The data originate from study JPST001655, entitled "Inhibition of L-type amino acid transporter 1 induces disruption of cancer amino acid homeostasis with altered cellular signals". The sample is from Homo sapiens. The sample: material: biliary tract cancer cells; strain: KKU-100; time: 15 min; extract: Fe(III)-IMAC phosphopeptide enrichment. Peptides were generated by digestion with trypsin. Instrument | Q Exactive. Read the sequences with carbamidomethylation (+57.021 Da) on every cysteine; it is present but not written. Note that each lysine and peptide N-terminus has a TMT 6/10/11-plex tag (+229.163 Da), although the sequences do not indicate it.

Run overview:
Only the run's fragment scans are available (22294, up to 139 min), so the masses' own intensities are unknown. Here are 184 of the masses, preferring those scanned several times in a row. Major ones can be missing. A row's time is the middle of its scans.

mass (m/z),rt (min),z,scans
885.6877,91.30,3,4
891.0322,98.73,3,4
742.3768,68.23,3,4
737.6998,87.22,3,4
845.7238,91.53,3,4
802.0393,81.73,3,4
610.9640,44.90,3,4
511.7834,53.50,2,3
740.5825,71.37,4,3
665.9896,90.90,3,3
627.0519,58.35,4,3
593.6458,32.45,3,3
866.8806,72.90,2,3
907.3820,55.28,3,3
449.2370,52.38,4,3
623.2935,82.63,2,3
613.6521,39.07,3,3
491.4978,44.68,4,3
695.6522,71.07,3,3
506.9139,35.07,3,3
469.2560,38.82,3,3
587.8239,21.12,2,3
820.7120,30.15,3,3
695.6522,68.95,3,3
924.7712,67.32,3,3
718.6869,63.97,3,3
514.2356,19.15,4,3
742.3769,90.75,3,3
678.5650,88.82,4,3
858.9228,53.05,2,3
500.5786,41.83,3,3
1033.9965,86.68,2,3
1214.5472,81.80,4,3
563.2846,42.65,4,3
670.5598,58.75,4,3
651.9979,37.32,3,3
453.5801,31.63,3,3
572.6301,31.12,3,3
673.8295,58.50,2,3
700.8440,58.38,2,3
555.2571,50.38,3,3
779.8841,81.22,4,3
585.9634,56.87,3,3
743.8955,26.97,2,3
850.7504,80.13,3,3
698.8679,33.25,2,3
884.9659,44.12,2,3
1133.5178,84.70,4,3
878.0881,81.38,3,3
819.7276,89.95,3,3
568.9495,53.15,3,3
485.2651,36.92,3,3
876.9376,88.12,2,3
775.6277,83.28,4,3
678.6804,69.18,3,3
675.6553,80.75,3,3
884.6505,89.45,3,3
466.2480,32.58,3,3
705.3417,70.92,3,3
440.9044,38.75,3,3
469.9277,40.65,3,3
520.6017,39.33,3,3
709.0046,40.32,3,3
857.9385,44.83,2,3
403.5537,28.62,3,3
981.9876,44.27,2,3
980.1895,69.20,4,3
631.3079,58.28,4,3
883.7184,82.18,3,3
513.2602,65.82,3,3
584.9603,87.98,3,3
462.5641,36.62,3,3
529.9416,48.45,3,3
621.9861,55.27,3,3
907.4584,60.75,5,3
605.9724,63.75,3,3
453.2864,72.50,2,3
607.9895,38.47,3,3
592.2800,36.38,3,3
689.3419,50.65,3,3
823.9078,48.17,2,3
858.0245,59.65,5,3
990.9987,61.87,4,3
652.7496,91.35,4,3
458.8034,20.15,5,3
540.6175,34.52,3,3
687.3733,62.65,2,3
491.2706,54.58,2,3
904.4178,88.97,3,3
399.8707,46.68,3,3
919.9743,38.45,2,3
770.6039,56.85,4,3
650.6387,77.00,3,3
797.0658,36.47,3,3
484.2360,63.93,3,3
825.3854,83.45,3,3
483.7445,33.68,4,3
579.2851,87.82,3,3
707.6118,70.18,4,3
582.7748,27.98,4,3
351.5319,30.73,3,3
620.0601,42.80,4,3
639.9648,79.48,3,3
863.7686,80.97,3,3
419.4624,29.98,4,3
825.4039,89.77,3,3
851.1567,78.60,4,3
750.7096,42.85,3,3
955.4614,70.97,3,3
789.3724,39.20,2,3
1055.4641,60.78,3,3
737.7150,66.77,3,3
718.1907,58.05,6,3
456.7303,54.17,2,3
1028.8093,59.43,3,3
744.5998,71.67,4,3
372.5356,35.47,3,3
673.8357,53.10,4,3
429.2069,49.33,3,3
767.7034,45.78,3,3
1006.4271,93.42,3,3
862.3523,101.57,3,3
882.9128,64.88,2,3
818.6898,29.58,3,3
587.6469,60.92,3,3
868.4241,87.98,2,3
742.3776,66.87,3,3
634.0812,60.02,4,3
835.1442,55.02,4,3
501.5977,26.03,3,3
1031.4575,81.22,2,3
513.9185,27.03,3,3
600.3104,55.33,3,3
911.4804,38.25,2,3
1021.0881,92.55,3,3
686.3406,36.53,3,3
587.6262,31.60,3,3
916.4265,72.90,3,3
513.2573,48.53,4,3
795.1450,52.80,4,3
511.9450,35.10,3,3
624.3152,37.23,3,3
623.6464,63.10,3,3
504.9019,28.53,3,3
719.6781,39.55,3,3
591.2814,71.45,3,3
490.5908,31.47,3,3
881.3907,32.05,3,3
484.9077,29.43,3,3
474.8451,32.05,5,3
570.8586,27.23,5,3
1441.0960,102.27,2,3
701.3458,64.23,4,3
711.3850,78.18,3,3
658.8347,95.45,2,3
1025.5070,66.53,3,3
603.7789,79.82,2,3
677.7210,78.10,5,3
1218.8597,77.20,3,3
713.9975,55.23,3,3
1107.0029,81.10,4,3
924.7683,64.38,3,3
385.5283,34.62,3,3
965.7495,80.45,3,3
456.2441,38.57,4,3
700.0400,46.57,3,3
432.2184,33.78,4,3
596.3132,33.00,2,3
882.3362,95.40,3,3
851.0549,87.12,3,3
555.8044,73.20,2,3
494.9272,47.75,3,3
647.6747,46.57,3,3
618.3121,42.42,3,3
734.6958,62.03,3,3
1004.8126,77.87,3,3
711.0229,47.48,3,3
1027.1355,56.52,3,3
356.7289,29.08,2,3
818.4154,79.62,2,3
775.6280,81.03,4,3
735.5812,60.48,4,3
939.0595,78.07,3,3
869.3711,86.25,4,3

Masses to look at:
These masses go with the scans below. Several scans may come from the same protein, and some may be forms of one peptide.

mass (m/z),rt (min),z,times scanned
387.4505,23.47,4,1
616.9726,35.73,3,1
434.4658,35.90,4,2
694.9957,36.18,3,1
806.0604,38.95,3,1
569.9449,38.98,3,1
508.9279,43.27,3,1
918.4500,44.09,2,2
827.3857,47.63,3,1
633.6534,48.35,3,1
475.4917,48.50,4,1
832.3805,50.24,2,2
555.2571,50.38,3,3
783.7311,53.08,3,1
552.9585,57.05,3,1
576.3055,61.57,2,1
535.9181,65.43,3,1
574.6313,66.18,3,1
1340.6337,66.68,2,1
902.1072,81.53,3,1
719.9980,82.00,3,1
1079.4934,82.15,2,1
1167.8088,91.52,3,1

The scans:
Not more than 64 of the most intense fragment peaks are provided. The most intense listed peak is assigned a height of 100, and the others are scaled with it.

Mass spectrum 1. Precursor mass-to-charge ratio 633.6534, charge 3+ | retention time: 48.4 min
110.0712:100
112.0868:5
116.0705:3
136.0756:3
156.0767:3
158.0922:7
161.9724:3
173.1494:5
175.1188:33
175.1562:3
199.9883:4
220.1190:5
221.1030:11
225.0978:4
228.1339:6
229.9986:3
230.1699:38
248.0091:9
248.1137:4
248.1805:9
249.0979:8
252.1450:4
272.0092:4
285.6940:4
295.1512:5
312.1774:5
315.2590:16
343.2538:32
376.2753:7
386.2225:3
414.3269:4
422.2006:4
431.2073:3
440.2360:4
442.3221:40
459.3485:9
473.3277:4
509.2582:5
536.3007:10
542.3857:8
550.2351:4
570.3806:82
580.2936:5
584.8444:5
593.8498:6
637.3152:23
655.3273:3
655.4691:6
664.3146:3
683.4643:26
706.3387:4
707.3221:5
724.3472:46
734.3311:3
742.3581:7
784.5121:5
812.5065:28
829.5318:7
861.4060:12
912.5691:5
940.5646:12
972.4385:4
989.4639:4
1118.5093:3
Labelled peaks:
Imm-H	110.07
b3	570.38
y7-H3PO4	724.35
b2	442.32
cleaved tag	230.17
y1	175.12
b1	343.25
b5	812.51
b4	683.46
y6-H3PO4	637.32
a1	315.26
b6	940.56
y8-H3PO4	861.41
a3	542.39
y1-NH3	158.09
a4	655.47
int. VQ	228.13
y2-NH3	295.15
y2	312.18
a5	784.51
y5-H3PO4	580.29
Imm-R-NH3	112.09
y4-H3PO4	509.26
a6	912.57
y3	440.24
a2	414.33
int. HS	225.10
y9-H3PO4	989.46
y10-H3PO4	1118.51
y8-H3PO4++	431.21
Best hit: IVQIEQHSGAS[+79.9663]QHR - 98%

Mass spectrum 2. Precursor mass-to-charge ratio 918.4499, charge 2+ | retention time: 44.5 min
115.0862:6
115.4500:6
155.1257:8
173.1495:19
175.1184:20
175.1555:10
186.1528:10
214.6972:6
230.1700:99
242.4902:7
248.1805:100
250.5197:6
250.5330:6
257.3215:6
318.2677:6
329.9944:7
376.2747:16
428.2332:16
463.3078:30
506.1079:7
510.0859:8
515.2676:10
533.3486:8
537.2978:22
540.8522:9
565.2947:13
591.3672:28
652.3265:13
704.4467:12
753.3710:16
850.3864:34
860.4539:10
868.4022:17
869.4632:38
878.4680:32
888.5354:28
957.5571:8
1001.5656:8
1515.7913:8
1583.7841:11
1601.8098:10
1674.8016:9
Labelled peaks: no assignments
Best hit: no peptide assigned

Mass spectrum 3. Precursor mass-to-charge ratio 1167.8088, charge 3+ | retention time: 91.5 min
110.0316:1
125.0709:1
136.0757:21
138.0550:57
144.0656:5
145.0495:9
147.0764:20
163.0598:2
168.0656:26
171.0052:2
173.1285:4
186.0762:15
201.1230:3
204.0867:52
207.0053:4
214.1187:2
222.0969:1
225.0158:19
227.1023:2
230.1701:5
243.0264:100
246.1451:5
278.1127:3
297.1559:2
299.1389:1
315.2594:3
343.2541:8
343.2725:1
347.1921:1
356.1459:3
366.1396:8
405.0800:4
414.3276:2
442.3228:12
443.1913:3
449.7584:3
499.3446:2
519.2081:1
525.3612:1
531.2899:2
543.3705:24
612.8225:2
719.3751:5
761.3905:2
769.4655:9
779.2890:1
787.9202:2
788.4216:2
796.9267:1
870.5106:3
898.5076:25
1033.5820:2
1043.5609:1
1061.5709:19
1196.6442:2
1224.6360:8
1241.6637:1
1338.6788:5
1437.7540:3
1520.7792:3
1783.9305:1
Labelled peaks: no assignments
Best hit: unassigned

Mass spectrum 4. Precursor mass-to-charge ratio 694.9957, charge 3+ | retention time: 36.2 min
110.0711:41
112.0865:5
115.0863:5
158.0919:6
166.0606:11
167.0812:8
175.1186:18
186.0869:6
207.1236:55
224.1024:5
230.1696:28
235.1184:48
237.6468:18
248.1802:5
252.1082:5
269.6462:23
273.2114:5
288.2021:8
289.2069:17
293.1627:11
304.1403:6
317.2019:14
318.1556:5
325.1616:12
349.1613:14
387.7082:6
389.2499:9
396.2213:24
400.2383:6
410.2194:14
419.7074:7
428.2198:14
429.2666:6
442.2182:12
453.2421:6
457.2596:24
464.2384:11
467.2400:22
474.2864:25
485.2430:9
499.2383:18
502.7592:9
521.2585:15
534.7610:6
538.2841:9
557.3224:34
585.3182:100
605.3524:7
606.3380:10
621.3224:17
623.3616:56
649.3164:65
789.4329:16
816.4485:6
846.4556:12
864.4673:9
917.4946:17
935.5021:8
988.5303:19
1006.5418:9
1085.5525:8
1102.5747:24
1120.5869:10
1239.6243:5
Labelled peaks:
b4-CH4SO	585.32
b4	649.32
y5	623.36
Imm-H	110.07
cleaved tag	230.17
b3-CH4SO	457.26
y11-H3PO4	1102.57
y10-H3PO4	988.53
b7++	499.24
y1	175.12
a1	289.21
a4	621.32
y9-H3PO4	917.49
y7-H3PO4	789.43
b3	521.26
b1	317.20
int. PHN	349.16
y8-H3PO4	846.46
b6++	442.22
b2	464.24
y5-NH3	606.34
y3	389.25
y2	288.20
y5-H2O	605.35
b8++	534.76
b2-CH4SO	400.24
y1-NH3	158.09
y12-H3PO4	1239.62
Imm-R-NH3	112.09
Best hit: SM[+15.9949]GQPHNAAGPS[+79.9663]PHTLR - 99%

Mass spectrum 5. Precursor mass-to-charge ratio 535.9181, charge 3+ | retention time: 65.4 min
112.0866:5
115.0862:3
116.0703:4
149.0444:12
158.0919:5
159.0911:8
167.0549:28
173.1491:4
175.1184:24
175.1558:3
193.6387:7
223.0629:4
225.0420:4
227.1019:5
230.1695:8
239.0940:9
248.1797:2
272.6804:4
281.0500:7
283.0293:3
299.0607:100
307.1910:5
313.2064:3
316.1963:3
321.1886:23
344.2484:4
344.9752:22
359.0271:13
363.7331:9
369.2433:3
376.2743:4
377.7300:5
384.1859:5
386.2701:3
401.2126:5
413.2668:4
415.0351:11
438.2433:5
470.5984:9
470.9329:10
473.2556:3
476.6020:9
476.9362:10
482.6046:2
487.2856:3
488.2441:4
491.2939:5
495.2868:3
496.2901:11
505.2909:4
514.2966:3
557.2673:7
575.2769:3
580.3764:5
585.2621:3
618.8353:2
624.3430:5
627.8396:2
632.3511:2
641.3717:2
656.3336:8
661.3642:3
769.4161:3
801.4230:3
Labelled peaks:
y1	175.12
b3-H3PO4++	321.19
y6-H3PO4	656.33
cleaved tag	230.17
Imm-W	159.09
b1++	193.64
y5-H3PO4	557.27
y3	401.21
y1-NH3	158.09
b4-H3PO4++	377.73
Imm-R-NH3	112.09
y3-NH3	384.19
y4	488.24
b1	386.27
y7-H3PO4	769.42
b3-H3PO4	641.37
Best hit: RWS[+79.9663]IVS[+79.9663]SPER - 80%; alternatively RWS[+79.9663]IVSS[+79.9663]PER - 15%

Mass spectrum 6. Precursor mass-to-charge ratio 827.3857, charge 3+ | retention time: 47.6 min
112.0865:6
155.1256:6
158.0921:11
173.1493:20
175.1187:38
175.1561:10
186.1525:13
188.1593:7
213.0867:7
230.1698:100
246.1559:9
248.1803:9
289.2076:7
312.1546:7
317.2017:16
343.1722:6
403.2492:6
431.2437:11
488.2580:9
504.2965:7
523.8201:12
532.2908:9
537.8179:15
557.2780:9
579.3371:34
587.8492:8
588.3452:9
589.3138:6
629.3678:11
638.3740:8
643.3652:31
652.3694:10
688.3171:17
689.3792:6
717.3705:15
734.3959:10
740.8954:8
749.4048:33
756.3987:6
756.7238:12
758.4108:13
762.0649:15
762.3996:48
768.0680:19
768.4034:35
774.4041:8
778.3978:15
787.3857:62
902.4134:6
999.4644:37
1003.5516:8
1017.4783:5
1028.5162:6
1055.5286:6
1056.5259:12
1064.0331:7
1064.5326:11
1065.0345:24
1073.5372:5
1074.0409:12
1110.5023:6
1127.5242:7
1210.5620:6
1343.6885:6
Labelled peaks:
cleaved tag	230.17
y7-H3PO4	787.39
y1	175.12
y9-H3PO4	999.46
b7-H3PO4++	579.34
b10-H3PO4++	749.40
b8-H3PO4++	643.37
y6-H3PO4	688.32
b1	317.20
b6++	537.82
b5	717.37
y1-NH3	158.09
b2	431.24
b3	532.29
y2	246.16
y5-H3PO4	557.28
y4	488.26
int. PDV	312.15
a3	504.30
int. PD	213.09
y10-H3PO4	1127.52
a1	289.21
Imm-R-NH3	112.09
y8-H3PO4	902.41
y3-NH3	343.17
a2	403.25
b4	589.31
a5	689.38
Best hit: SNTGQKT[+79.9663]QPDVMS[+79.9663]QNAR - 99%

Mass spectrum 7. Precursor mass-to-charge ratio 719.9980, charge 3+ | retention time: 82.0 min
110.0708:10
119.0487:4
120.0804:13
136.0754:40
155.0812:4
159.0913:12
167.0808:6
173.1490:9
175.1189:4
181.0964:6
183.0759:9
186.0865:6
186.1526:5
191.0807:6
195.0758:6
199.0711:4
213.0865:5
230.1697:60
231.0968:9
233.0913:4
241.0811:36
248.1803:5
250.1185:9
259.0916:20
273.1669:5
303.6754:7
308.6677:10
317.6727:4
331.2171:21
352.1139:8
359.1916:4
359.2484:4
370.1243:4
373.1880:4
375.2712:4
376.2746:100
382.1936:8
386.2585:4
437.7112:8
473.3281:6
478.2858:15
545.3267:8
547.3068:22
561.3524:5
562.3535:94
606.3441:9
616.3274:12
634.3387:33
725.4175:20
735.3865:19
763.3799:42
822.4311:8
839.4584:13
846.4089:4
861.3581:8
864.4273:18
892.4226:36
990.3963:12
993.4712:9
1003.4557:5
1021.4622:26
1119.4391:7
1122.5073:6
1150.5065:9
Labelled peaks:
y1	376.27
y2	562.35
cleaved tag	230.17
b5-H3PO4	763.38
Imm-Y	136.08
b6-H3PO4	892.42
int. EE-H2O	241.08
b4-H3PO4	634.34
b7-H3PO4	1021.46
b3-H3PO4	547.31
b1	331.22
y3	725.42
int. EE	259.09
b2	478.29
Imm-F	120.08
y4	839.46
Imm-W	159.09
b6	990.40
int. EE-CO	231.10
b8-H3PO4	1150.51
b5	861.36
y4-NH3	822.43
y2-NH3	545.33
b7	1119.44
int. AN	186.09
y2-NH3++	273.17
y1-NH3	359.25
Best hit: TFS[+79.9663]SEEEEANYWK - 75%; alternatively TFSS[+79.9663]EEEEANYWK - 20%

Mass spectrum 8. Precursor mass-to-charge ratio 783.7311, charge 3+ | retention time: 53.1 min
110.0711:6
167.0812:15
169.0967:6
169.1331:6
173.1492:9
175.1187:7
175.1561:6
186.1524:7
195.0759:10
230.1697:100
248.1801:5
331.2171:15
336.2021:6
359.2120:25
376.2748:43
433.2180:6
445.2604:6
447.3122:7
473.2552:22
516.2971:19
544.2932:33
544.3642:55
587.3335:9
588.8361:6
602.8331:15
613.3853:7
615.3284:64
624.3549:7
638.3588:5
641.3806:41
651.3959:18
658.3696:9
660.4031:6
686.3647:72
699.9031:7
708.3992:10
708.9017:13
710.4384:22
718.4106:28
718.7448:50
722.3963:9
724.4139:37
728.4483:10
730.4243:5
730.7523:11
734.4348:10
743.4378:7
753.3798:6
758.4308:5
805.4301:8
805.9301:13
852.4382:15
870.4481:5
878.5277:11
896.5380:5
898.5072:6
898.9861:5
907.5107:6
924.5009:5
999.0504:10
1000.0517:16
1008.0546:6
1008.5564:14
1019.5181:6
Labelled peaks:
cleaved tag	230.17
b5	686.36
b4	615.33
y3	544.36
y1	376.27
b3	544.29
b1	359.21
b2	473.26
y5-H3PO4	710.44
a3	516.30
y11-H3PO4++	651.40
b7-H3PO4	852.44
b10-H3PO4++	602.83
a1	331.22
y7-H3PO4	878.53
a4	587.33
a5	658.37
b13-H3PO4++	722.40
y2	447.31
y4-H3PO4	613.39
int. AP	169.10
a2	445.26
b11-H3PO4++	638.36
Best hit: ENAAAPS[+79.9663]PVRAPAPS[+79.9663]PAK - 99%

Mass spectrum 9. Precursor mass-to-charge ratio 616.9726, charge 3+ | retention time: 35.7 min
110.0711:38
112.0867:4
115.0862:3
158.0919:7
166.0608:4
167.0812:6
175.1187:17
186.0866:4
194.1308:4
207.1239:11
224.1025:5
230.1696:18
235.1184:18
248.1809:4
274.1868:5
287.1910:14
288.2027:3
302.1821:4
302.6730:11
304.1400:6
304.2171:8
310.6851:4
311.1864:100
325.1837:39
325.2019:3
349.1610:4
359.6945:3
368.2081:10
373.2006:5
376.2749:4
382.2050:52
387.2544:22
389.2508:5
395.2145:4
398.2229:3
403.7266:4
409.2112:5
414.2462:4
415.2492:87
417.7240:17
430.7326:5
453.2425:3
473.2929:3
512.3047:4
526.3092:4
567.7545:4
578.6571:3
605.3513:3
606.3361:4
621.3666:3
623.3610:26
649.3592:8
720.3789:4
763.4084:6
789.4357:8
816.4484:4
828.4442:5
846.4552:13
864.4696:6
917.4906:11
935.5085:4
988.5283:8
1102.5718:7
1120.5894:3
Against scan 4, the neutral mass is about 234.07 Da lighter. Recurring here: scan 4's y1, y2, y3 and y5. Shifted by that mass, divided by the ion's charge: that scan's b3 to 287.19 (b1 here), b4 to 415.25 (b2 here), b6++ to 325.18 (b4++ here), b7++ to 382.21 (b5++ here), b8++ to 417.72 (b6++ here).
Labelled peaks:
b2	415.25
b5++	382.21
b4++	325.18
Imm-H	110.07
y5	623.36
a2	387.25
int. PH	235.12
cleaved tag	230.17
b6++	417.72
y1	175.12
b1	287.19
y8-H3PO4	846.46
y9-H3PO4	917.49
int. PH-CO	207.12
y7-H3PO4	789.44
y10-H3PO4	988.53
b4	649.36
y1-NH3	158.09
y11-H3PO4	1102.57
b5	763.41
b6-NH3++	409.21
y3	389.25
b5-H2O++	373.20
int. PHN	349.16
y4	526.31
Imm-R-NH3	112.09
y5-NH3	606.34
int. NA	186.09
b3	512.30
b2-NH3	398.22
a4	621.37
y2	288.20
y5-H2O	605.35
b7++	453.24
Best hit: GQPHNAAGPS[+79.9663]PHTLR - 99%

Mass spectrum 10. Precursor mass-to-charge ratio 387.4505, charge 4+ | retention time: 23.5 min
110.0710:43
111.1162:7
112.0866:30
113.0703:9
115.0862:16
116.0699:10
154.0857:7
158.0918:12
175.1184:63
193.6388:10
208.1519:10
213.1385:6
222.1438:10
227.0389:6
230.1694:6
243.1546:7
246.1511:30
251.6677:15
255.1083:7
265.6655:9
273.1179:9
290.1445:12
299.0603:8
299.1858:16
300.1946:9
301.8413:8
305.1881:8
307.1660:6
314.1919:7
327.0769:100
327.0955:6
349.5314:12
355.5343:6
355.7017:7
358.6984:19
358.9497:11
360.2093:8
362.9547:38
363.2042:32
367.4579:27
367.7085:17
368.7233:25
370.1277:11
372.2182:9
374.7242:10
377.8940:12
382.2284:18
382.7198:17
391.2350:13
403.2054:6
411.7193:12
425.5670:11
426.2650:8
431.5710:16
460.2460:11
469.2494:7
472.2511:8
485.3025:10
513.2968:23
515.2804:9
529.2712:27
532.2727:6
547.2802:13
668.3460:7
Labelled peaks:
y1	175.12
Imm-H	110.07
p-H3PO4++++	362.95
p-H3PO4++++ iso1	363.20
Imm-R-NH3	112.09
y5-H3PO4	529.27
b3-NH3	513.30
b5++	382.72
y2	290.14
y7-H3PO4++	411.72
y1-NH3	158.09
y8-H3PO4++	460.25
b1++	193.64
b3++	265.67
y2-NH3	273.12
y4-H3PO4	472.25
b4-H2O++	305.19
b2-NH3	426.27
b4++	314.19
cleaved tag	230.17
y10-H3PO4++	532.27
Best hit: RGSPHRGS[+79.9663]LDR - 95%

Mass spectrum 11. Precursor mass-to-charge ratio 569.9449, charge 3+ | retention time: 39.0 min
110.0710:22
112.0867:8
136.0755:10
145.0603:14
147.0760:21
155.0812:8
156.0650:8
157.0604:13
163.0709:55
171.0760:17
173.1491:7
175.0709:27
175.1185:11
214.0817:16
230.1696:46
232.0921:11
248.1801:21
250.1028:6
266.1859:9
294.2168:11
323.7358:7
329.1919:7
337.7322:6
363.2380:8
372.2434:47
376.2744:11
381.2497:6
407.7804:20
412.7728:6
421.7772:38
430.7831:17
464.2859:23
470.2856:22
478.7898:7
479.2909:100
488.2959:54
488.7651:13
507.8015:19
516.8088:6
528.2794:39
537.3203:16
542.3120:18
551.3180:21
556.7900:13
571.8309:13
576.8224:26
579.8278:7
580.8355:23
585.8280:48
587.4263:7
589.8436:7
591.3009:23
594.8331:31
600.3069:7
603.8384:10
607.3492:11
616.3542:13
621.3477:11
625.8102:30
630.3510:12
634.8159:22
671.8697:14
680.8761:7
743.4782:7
Labelled peaks:
b5-H2O++	479.29
y2	163.07
b5++	488.30
b3-H2O++	372.24
cleaved tag	230.17
b4-H2O++	421.78
b8-H3PO4++	594.83
int. SS	175.07
b7-H2O++	591.30
b8-H2O++	634.82
b7-H3PO4++	551.32
int. SS-CO	147.08
b6-H2O++	507.80
b4++	430.78
y2-H2O	145.06
int. SS-H2O	157.06
b9-H3PO4++	630.35
b1++	294.22
y3-H2O	232.09
b10-H3PO4++	680.88
b3-H2O	743.48
b1	587.43
b7++	600.31
b2++	337.73
b3++	381.25
b6++	516.81
y3	250.10
Best hit: KSSVN[+0.9840]GS[+79.9663]SATSSG - 30%

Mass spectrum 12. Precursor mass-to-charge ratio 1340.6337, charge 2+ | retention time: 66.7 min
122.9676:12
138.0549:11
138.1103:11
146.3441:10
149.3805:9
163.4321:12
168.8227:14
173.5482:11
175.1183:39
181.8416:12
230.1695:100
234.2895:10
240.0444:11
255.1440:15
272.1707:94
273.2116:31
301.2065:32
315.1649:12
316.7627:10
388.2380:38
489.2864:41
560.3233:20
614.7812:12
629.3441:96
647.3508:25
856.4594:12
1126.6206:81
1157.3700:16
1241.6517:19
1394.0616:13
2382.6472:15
Labelled peaks:
cleaved tag	230.17
b5-H3PO4	629.34
y2	272.17
y11	1126.62
b3	489.29
y1	175.12
b2	388.24
b1	301.21
a1	273.21
b4	560.32
y2-NH3	255.14
int. AATA	315.16
Best hit: ASTAS[+79.9663]PCNNNINAATAVALQEPR selected as M+1 - 50%; alternatively ASTASPCNNNINAAT[+79.9663]AVALQEPR selected as M+1 - 20%; alternatively ASTASPCNNNIN[+0.9840]AAT[+79.9663]AVALQEPR - 5%

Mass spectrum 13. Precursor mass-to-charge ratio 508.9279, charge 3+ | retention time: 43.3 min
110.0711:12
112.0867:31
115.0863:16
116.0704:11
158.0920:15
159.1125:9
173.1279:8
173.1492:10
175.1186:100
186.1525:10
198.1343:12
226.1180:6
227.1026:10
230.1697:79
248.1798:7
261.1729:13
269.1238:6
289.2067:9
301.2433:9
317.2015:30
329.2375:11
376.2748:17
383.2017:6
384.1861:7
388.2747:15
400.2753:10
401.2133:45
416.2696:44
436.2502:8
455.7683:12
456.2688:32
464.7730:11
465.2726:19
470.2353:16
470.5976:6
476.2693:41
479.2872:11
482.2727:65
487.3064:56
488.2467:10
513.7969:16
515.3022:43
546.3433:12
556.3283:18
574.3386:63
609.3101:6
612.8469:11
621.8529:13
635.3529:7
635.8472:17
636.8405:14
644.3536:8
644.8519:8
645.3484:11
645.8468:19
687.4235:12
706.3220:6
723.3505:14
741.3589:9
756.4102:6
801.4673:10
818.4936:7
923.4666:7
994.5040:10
Labelled peaks:
y1	175.12
cleaved tag	230.17
b4	574.34
b3	487.31
y3	401.21
b2	416.27
p-H3PO4+++	476.27
Imm-R-NH3	112.09
b1	317.20
b4-H2O	556.33
b8-H3PO4++	513.80
y4-H3PO4	470.24
y1-NH3	158.09
a2	388.27
a4	546.34
b5	687.42
b7++	479.29
int. PE	227.10
b6	801.47
a1	289.21
y3-NH3	384.19
y3-H2O	383.20
Best hit: SVASLNRS[+79.9663]PER - 99%

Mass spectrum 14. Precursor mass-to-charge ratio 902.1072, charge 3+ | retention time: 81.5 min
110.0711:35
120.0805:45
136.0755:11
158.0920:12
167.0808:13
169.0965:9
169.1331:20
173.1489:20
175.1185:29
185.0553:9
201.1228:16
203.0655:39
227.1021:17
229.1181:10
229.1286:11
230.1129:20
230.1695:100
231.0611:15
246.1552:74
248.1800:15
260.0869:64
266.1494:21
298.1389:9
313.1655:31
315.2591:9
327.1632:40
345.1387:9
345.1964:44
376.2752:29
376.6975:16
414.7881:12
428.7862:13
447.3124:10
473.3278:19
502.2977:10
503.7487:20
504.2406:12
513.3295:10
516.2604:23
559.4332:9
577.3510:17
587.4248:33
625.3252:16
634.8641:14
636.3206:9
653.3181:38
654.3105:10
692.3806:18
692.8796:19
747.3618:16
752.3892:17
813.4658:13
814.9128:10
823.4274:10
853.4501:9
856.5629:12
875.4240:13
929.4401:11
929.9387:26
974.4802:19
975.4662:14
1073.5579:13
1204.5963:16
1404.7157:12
Labelled peaks:
cleaved tag	230.17
y2	246.16
b1	345.20
b4++	327.16
b4	653.32
Imm-H	110.07
y1	175.12
b3	516.26
y5++	266.15
b8-H3PO4++	503.75
y9	974.48
b5	752.39
y11	1204.60
y7	747.36
b5++	376.70
a4	625.33
y8	875.42
y10	1073.56
y13	1404.72
y1-NH3	158.09
y2-NH3	229.13
b6	823.43
int. QSE	345.14
Best hit: N[+0.9840]GNHVANS[+79.9663]PVSIMVVQSEIGDAR - 90%

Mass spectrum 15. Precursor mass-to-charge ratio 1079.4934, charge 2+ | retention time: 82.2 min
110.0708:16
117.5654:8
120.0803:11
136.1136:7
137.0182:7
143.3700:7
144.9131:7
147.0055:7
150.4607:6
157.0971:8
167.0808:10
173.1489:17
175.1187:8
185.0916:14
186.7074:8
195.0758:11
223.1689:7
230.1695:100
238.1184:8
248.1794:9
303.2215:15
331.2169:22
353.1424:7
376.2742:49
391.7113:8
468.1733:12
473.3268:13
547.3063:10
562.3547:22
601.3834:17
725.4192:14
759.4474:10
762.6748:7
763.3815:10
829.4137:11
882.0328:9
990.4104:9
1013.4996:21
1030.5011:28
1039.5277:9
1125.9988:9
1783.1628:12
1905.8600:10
Labelled peaks:
cleaved tag	230.17
y1	376.27
p-H3PO4++	1030.50
b1	331.22
y2	562.35
a1	303.22
y3	725.42
Imm-F	120.08
b3-H3PO4	547.31
b5-H3PO4	763.38
y6	1039.53
b6	990.41
Best hit: TFS[+79.9663]SEEEEANYWK - 80%; alternatively TFSS[+79.9663]EEEEANYWK - 20%

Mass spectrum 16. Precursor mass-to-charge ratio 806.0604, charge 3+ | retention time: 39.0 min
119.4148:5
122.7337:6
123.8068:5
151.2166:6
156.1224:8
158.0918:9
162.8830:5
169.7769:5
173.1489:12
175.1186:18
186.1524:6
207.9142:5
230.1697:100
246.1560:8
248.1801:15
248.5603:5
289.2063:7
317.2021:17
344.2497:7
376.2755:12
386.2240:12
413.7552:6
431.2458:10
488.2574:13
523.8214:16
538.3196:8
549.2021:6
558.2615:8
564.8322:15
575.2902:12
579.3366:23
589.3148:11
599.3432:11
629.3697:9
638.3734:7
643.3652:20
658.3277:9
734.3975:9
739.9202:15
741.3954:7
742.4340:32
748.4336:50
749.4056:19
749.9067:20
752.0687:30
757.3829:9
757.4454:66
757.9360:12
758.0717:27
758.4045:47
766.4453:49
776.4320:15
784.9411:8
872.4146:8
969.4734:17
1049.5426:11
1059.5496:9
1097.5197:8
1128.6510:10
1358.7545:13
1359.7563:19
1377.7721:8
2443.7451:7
Relative to scan 6, the neutral mass is about 63.98 Da lighter. Recurring here: that scan's b1, b2, b4, y1, y2 and y4.
Labelled peaks:
cleaved tag	230.17
b7-H3PO4++	579.34
b10-H3PO4++ iso1	749.91
b8-H3PO4++	643.37
b10-H3PO4++	749.41
y1	175.12
y9-CH4SO	969.47
b1	317.20
y4	488.26
y5	575.29
b4	589.31
b2	431.25
y6-CH4SO	658.33
y1-NH3	158.09
y2	246.16
y5-NH3	558.26
a1	289.21
Best hit: SNTGQKT[+79.9663]QPDVM[+15.9949]SQNAR - 95%

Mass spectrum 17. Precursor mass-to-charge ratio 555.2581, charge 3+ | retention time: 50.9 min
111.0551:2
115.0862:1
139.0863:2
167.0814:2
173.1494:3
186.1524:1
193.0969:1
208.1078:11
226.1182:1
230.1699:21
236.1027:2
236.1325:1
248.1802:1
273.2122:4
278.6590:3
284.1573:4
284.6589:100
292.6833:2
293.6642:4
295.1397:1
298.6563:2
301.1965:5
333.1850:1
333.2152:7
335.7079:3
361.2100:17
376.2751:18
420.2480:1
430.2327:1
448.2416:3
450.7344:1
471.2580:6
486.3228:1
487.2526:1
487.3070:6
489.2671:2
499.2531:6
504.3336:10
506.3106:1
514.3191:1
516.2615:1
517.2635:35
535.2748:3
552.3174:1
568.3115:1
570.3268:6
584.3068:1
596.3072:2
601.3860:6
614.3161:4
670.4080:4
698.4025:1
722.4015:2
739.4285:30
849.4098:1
Labelled peaks:
b3-H2O	517.26
cleaved tag	230.17
y1	376.28
b1	361.21
y2	504.33
a1	333.22
y3	601.39
y2-NH3	487.31
y3++	301.20
y4-H3PO4	670.41
b4-H2O	614.32
b3	535.27
y4-H3PO4++	335.71
b2	448.24
y3-NH3++	292.68
y7-H3PO4++	516.26
b2-H2O	430.23
y2-H2O	486.32
a2	420.25
Best hit: MSSPPS[+79.9663]S[+79.9663]PQK - 80%; alternatively MSS[+79.9663]PPSS[+79.9663]PQK - 20%

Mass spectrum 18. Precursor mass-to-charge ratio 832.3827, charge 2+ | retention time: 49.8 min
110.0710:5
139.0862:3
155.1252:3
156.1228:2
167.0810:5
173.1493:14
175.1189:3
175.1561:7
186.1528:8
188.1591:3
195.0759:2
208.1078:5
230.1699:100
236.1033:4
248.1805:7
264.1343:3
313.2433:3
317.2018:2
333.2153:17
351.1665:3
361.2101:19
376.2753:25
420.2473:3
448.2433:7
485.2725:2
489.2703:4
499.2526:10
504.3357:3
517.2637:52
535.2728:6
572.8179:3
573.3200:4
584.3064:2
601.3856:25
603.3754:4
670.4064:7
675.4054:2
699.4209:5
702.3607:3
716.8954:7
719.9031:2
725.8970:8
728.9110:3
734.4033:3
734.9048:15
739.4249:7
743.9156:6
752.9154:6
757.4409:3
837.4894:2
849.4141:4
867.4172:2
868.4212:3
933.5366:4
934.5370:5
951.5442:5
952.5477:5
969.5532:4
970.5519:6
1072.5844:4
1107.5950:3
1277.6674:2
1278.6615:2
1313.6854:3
Labelled peaks:
cleaved tag	230.17
b3-H3PO4	517.26
y3	601.39
y1	376.28
b1	361.21
a1	333.22
b2	448.24
y4-H3PO4	670.41
y7-H3PO4 iso1	952.55
y7-H3PO4	951.54
y5-H3PO4	757.44
a2	420.25
y2	504.34
Best hit: MSS[+79.9663]PPSS[+79.9663]PQK - 95%

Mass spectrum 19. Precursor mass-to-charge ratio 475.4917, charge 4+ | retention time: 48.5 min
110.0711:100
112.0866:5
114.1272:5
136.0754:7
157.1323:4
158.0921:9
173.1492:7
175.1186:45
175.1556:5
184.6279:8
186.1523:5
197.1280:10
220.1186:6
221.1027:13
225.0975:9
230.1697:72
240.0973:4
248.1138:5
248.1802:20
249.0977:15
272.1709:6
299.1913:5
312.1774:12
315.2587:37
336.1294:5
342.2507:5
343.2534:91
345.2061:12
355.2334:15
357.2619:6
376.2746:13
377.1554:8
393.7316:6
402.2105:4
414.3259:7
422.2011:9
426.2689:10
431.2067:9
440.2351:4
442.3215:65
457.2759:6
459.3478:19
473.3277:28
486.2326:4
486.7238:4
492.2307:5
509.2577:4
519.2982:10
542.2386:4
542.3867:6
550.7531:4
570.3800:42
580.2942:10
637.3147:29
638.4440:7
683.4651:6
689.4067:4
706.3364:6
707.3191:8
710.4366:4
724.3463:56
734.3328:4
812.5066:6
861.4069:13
The same neutral mass as scan 1, at another charge and at about the same time. The peaks in common include that scan's b1, b2, b3, b4, b5, y1, y2 and y3.
Labelled peaks:
Imm-H	110.07
b1	343.25
cleaved tag	230.17
b2	442.32
y7-H3PO4	724.35
y1	175.12
b3	570.38
a1	315.26
y6-H3PO4	637.31
y8-H3PO4	861.41
y2	312.18
y5-H3PO4	580.29
int. HS	225.10
y1-NH3	158.09
y8-H3PO4++	431.21
a2	414.33
a3	542.39
b5	812.51
b4	683.47
Imm-R-NH3	112.09
y3	440.24
y4-H3PO4	509.26
Best hit: IVQIEQHSGAS[+79.9663]QHR - 99%

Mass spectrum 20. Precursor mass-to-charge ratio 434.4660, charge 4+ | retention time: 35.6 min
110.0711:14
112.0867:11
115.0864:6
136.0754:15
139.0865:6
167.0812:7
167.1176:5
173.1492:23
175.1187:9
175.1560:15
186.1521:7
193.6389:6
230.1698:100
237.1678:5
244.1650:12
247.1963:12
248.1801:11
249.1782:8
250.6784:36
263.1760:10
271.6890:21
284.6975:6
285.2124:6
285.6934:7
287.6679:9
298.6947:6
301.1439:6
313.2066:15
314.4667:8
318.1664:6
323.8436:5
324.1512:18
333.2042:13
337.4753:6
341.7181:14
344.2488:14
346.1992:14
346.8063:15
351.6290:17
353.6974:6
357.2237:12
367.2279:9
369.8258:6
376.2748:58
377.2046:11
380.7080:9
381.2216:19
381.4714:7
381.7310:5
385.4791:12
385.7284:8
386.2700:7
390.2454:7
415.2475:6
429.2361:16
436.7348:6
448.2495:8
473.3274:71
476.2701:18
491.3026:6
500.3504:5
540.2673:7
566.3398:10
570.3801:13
Labelled peaks: no assignments
Best hit: unassigned

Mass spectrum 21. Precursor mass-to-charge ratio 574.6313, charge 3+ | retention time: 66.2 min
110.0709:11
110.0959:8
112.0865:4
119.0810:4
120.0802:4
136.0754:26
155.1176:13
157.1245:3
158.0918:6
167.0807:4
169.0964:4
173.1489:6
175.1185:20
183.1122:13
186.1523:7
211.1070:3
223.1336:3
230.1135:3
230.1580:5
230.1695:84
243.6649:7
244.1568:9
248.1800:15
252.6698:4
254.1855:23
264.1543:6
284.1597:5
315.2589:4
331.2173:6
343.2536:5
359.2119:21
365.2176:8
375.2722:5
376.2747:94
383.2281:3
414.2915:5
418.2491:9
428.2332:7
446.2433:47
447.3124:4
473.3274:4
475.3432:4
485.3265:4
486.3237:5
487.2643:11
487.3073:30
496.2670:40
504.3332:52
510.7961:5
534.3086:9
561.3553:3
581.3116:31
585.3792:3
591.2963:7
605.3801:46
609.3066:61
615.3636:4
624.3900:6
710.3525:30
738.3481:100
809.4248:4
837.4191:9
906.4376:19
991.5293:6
Labelled peaks:
b4	738.35
y1	376.27
cleaved tag	230.17
b3	609.31
y2	504.33
b2	446.24
y3	605.38
a3	581.31
y2-NH3	487.31
a4	710.35
Imm-Y	136.08
b1	359.21
b6-H3PO4	906.44
b5	837.42
y2-NH3++	244.16
a2	418.25
b3-H2O	591.30
b2-H2O	428.23
a1	331.22
y2-H2O	486.32
y2++	252.67
a5	809.42
int. TQ	230.11
Best hit: ESYEVS[+79.9663]LTQK - 99%

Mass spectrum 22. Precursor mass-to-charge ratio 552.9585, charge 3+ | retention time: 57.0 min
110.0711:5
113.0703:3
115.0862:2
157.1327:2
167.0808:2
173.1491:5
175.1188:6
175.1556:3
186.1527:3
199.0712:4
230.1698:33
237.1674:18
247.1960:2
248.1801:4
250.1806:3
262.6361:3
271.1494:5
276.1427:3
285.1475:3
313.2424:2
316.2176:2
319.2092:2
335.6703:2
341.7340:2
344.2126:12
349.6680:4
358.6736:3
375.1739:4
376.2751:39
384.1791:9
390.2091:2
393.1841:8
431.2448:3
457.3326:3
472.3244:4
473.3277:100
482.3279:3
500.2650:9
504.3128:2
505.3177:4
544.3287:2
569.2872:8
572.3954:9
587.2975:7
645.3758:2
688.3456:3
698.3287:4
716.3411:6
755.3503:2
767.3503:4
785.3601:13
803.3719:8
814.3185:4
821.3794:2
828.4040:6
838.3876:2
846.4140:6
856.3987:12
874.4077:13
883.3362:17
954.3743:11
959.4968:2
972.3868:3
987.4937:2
Labelled peaks:
y2	473.33
y1	376.28
cleaved tag	230.17
y2++	237.17
b6-H2O	883.34
b7-H3PO4	874.41
b1	344.21
b7-H2O	954.37
b3-H3PO4	500.27
y3	572.40
b6-H3PO4	803.37
b4-H3PO4	587.30
b5-H3PO4	716.34
b5	814.32
b2	431.24
b7	972.39
a1	316.22
b8-H3PO4	987.49
Best hit: NSS[+79.9663]SESAIVPK - 75%; alternatively NSSS[+79.9663]ESAIVPK - 20%

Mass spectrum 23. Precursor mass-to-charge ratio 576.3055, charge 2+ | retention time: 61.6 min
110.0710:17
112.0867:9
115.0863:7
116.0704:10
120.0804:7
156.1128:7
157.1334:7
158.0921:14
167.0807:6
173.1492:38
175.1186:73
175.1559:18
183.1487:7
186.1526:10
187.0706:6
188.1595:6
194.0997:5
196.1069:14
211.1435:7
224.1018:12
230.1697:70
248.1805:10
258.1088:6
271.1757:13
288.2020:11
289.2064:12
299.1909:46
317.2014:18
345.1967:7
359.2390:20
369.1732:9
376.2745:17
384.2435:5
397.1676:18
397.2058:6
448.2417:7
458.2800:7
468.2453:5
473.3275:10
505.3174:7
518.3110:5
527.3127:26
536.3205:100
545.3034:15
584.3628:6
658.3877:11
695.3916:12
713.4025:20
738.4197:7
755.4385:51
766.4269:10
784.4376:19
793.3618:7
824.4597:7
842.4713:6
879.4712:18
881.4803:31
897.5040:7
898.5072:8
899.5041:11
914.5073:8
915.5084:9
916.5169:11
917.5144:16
Labelled peaks:
y1	175.12
cleaved tag	230.17
y7	755.44
p-H3PO4++	527.31
y3	359.24
b1	397.17
y5	545.30
y1-NH3	158.09
y2-NH3	271.18
b5-H3PO4	695.39
y2	288.20
y6	658.39
b6-H3PO4	766.43
Imm-R-NH3	112.09
a1	369.17
b5	793.36
y7-NH3	738.42
int. GEA	258.11
int. PLGE	397.21
int. PLGEA	468.25
Best hit: S[+79.9663]PLGEALR - 99%

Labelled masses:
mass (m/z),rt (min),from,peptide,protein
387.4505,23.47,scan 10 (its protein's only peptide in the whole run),RGSPHRGS[+79.9663]LDR,CCDC88C (rests on one peptide)
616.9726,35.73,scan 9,GQPHNAAGPS[+79.9663]PHTLR,ARHGAP17
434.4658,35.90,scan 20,unknown,-
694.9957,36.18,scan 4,SM[+15.9949]GQPHNAAGPS[+79.9663]PHTLR,ARHGAP17
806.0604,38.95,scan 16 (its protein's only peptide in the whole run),SNTGQKT[+79.9663]QPDVM[+15.9949]SQNAR,SMG1 (rests on one peptide)
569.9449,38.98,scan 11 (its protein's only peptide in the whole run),KSSVN[+0.9840]GS[+79.9663]SATSSG (only a guess),"BMI1, if the peptide is right (rests on one peptide)"
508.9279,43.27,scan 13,SVASLNRS[+79.9663]PER,PTPN13
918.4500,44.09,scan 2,unknown,-
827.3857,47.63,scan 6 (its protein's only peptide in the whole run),SNTGQKT[+79.9663]QPDVMS[+79.9663]QNAR,SMG1 (rests on one peptide)
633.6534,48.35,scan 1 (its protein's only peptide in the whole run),IVQIEQHSGAS[+79.9663]QHR,VPS13B (rests on one peptide)
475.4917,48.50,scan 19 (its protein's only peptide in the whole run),IVQIEQHSGAS[+79.9663]QHR,VPS13B (rests on one peptide)
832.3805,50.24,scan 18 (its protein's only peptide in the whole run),MSS[+79.9663]PPSS[+79.9663]PQK,FNDC3A (rests on one peptide)
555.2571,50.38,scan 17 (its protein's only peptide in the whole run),MSSPPS[+79.9663]S[+79.9663]PQK (site uncertain),FNDC3A (rests on one peptide)
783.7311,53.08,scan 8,ENAAAPS[+79.9663]PVRAPAPS[+79.9663]PAK,PALM
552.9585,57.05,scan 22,NSS[+79.9663]SESAIVPK (site uncertain),VPS13D
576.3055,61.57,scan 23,S[+79.9663]PLGEALR,OCIAD1
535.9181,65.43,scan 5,RWS[+79.9663]IVS[+79.9663]SPER (site uncertain),PTPN13
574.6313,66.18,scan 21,ESYEVS[+79.9663]LTQK,OCIAD1
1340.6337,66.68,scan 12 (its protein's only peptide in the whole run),ASTAS[+79.9663]PCNNNINAATAVALQEPR selected as M+1 (only a guess),"LARP4, if the peptide is right (rests on one peptide)"
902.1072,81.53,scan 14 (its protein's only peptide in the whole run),N[+0.9840]GNHVANS[+79.9663]PVSIMVVQSEIGDAR,FLNB (rests on one peptide)
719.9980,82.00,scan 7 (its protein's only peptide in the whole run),TFS[+79.9663]SEEEEANYWK (site uncertain),NDE1 (rests on one peptide)
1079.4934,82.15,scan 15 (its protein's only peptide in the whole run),TFS[+79.9663]SEEEEANYWK (site uncertain),NDE1 (rests on one peptide)
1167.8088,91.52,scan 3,unknown,-

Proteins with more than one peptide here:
- Scans 4 and 9: 2 peptides of Rho GTPase-activating protein 17 (ARHGAP17, Q68EM7). These scans cover residues 614-630 of its 881 residues.
- Scans 5 and 13: 2 peptides of Tyrosine-protein phosphatase non-receptor type 13 (PTPN13, Q12923). These scans cover residues 1026-1036 and 1080-1089 of its 2485 residues.
- Scans 21 and 23: 2 peptides of OCIA domain-containing protein 1 (OCIAD1, Q9NX40). These scans cover residues 108-115 and 208-217 of its 245 residues.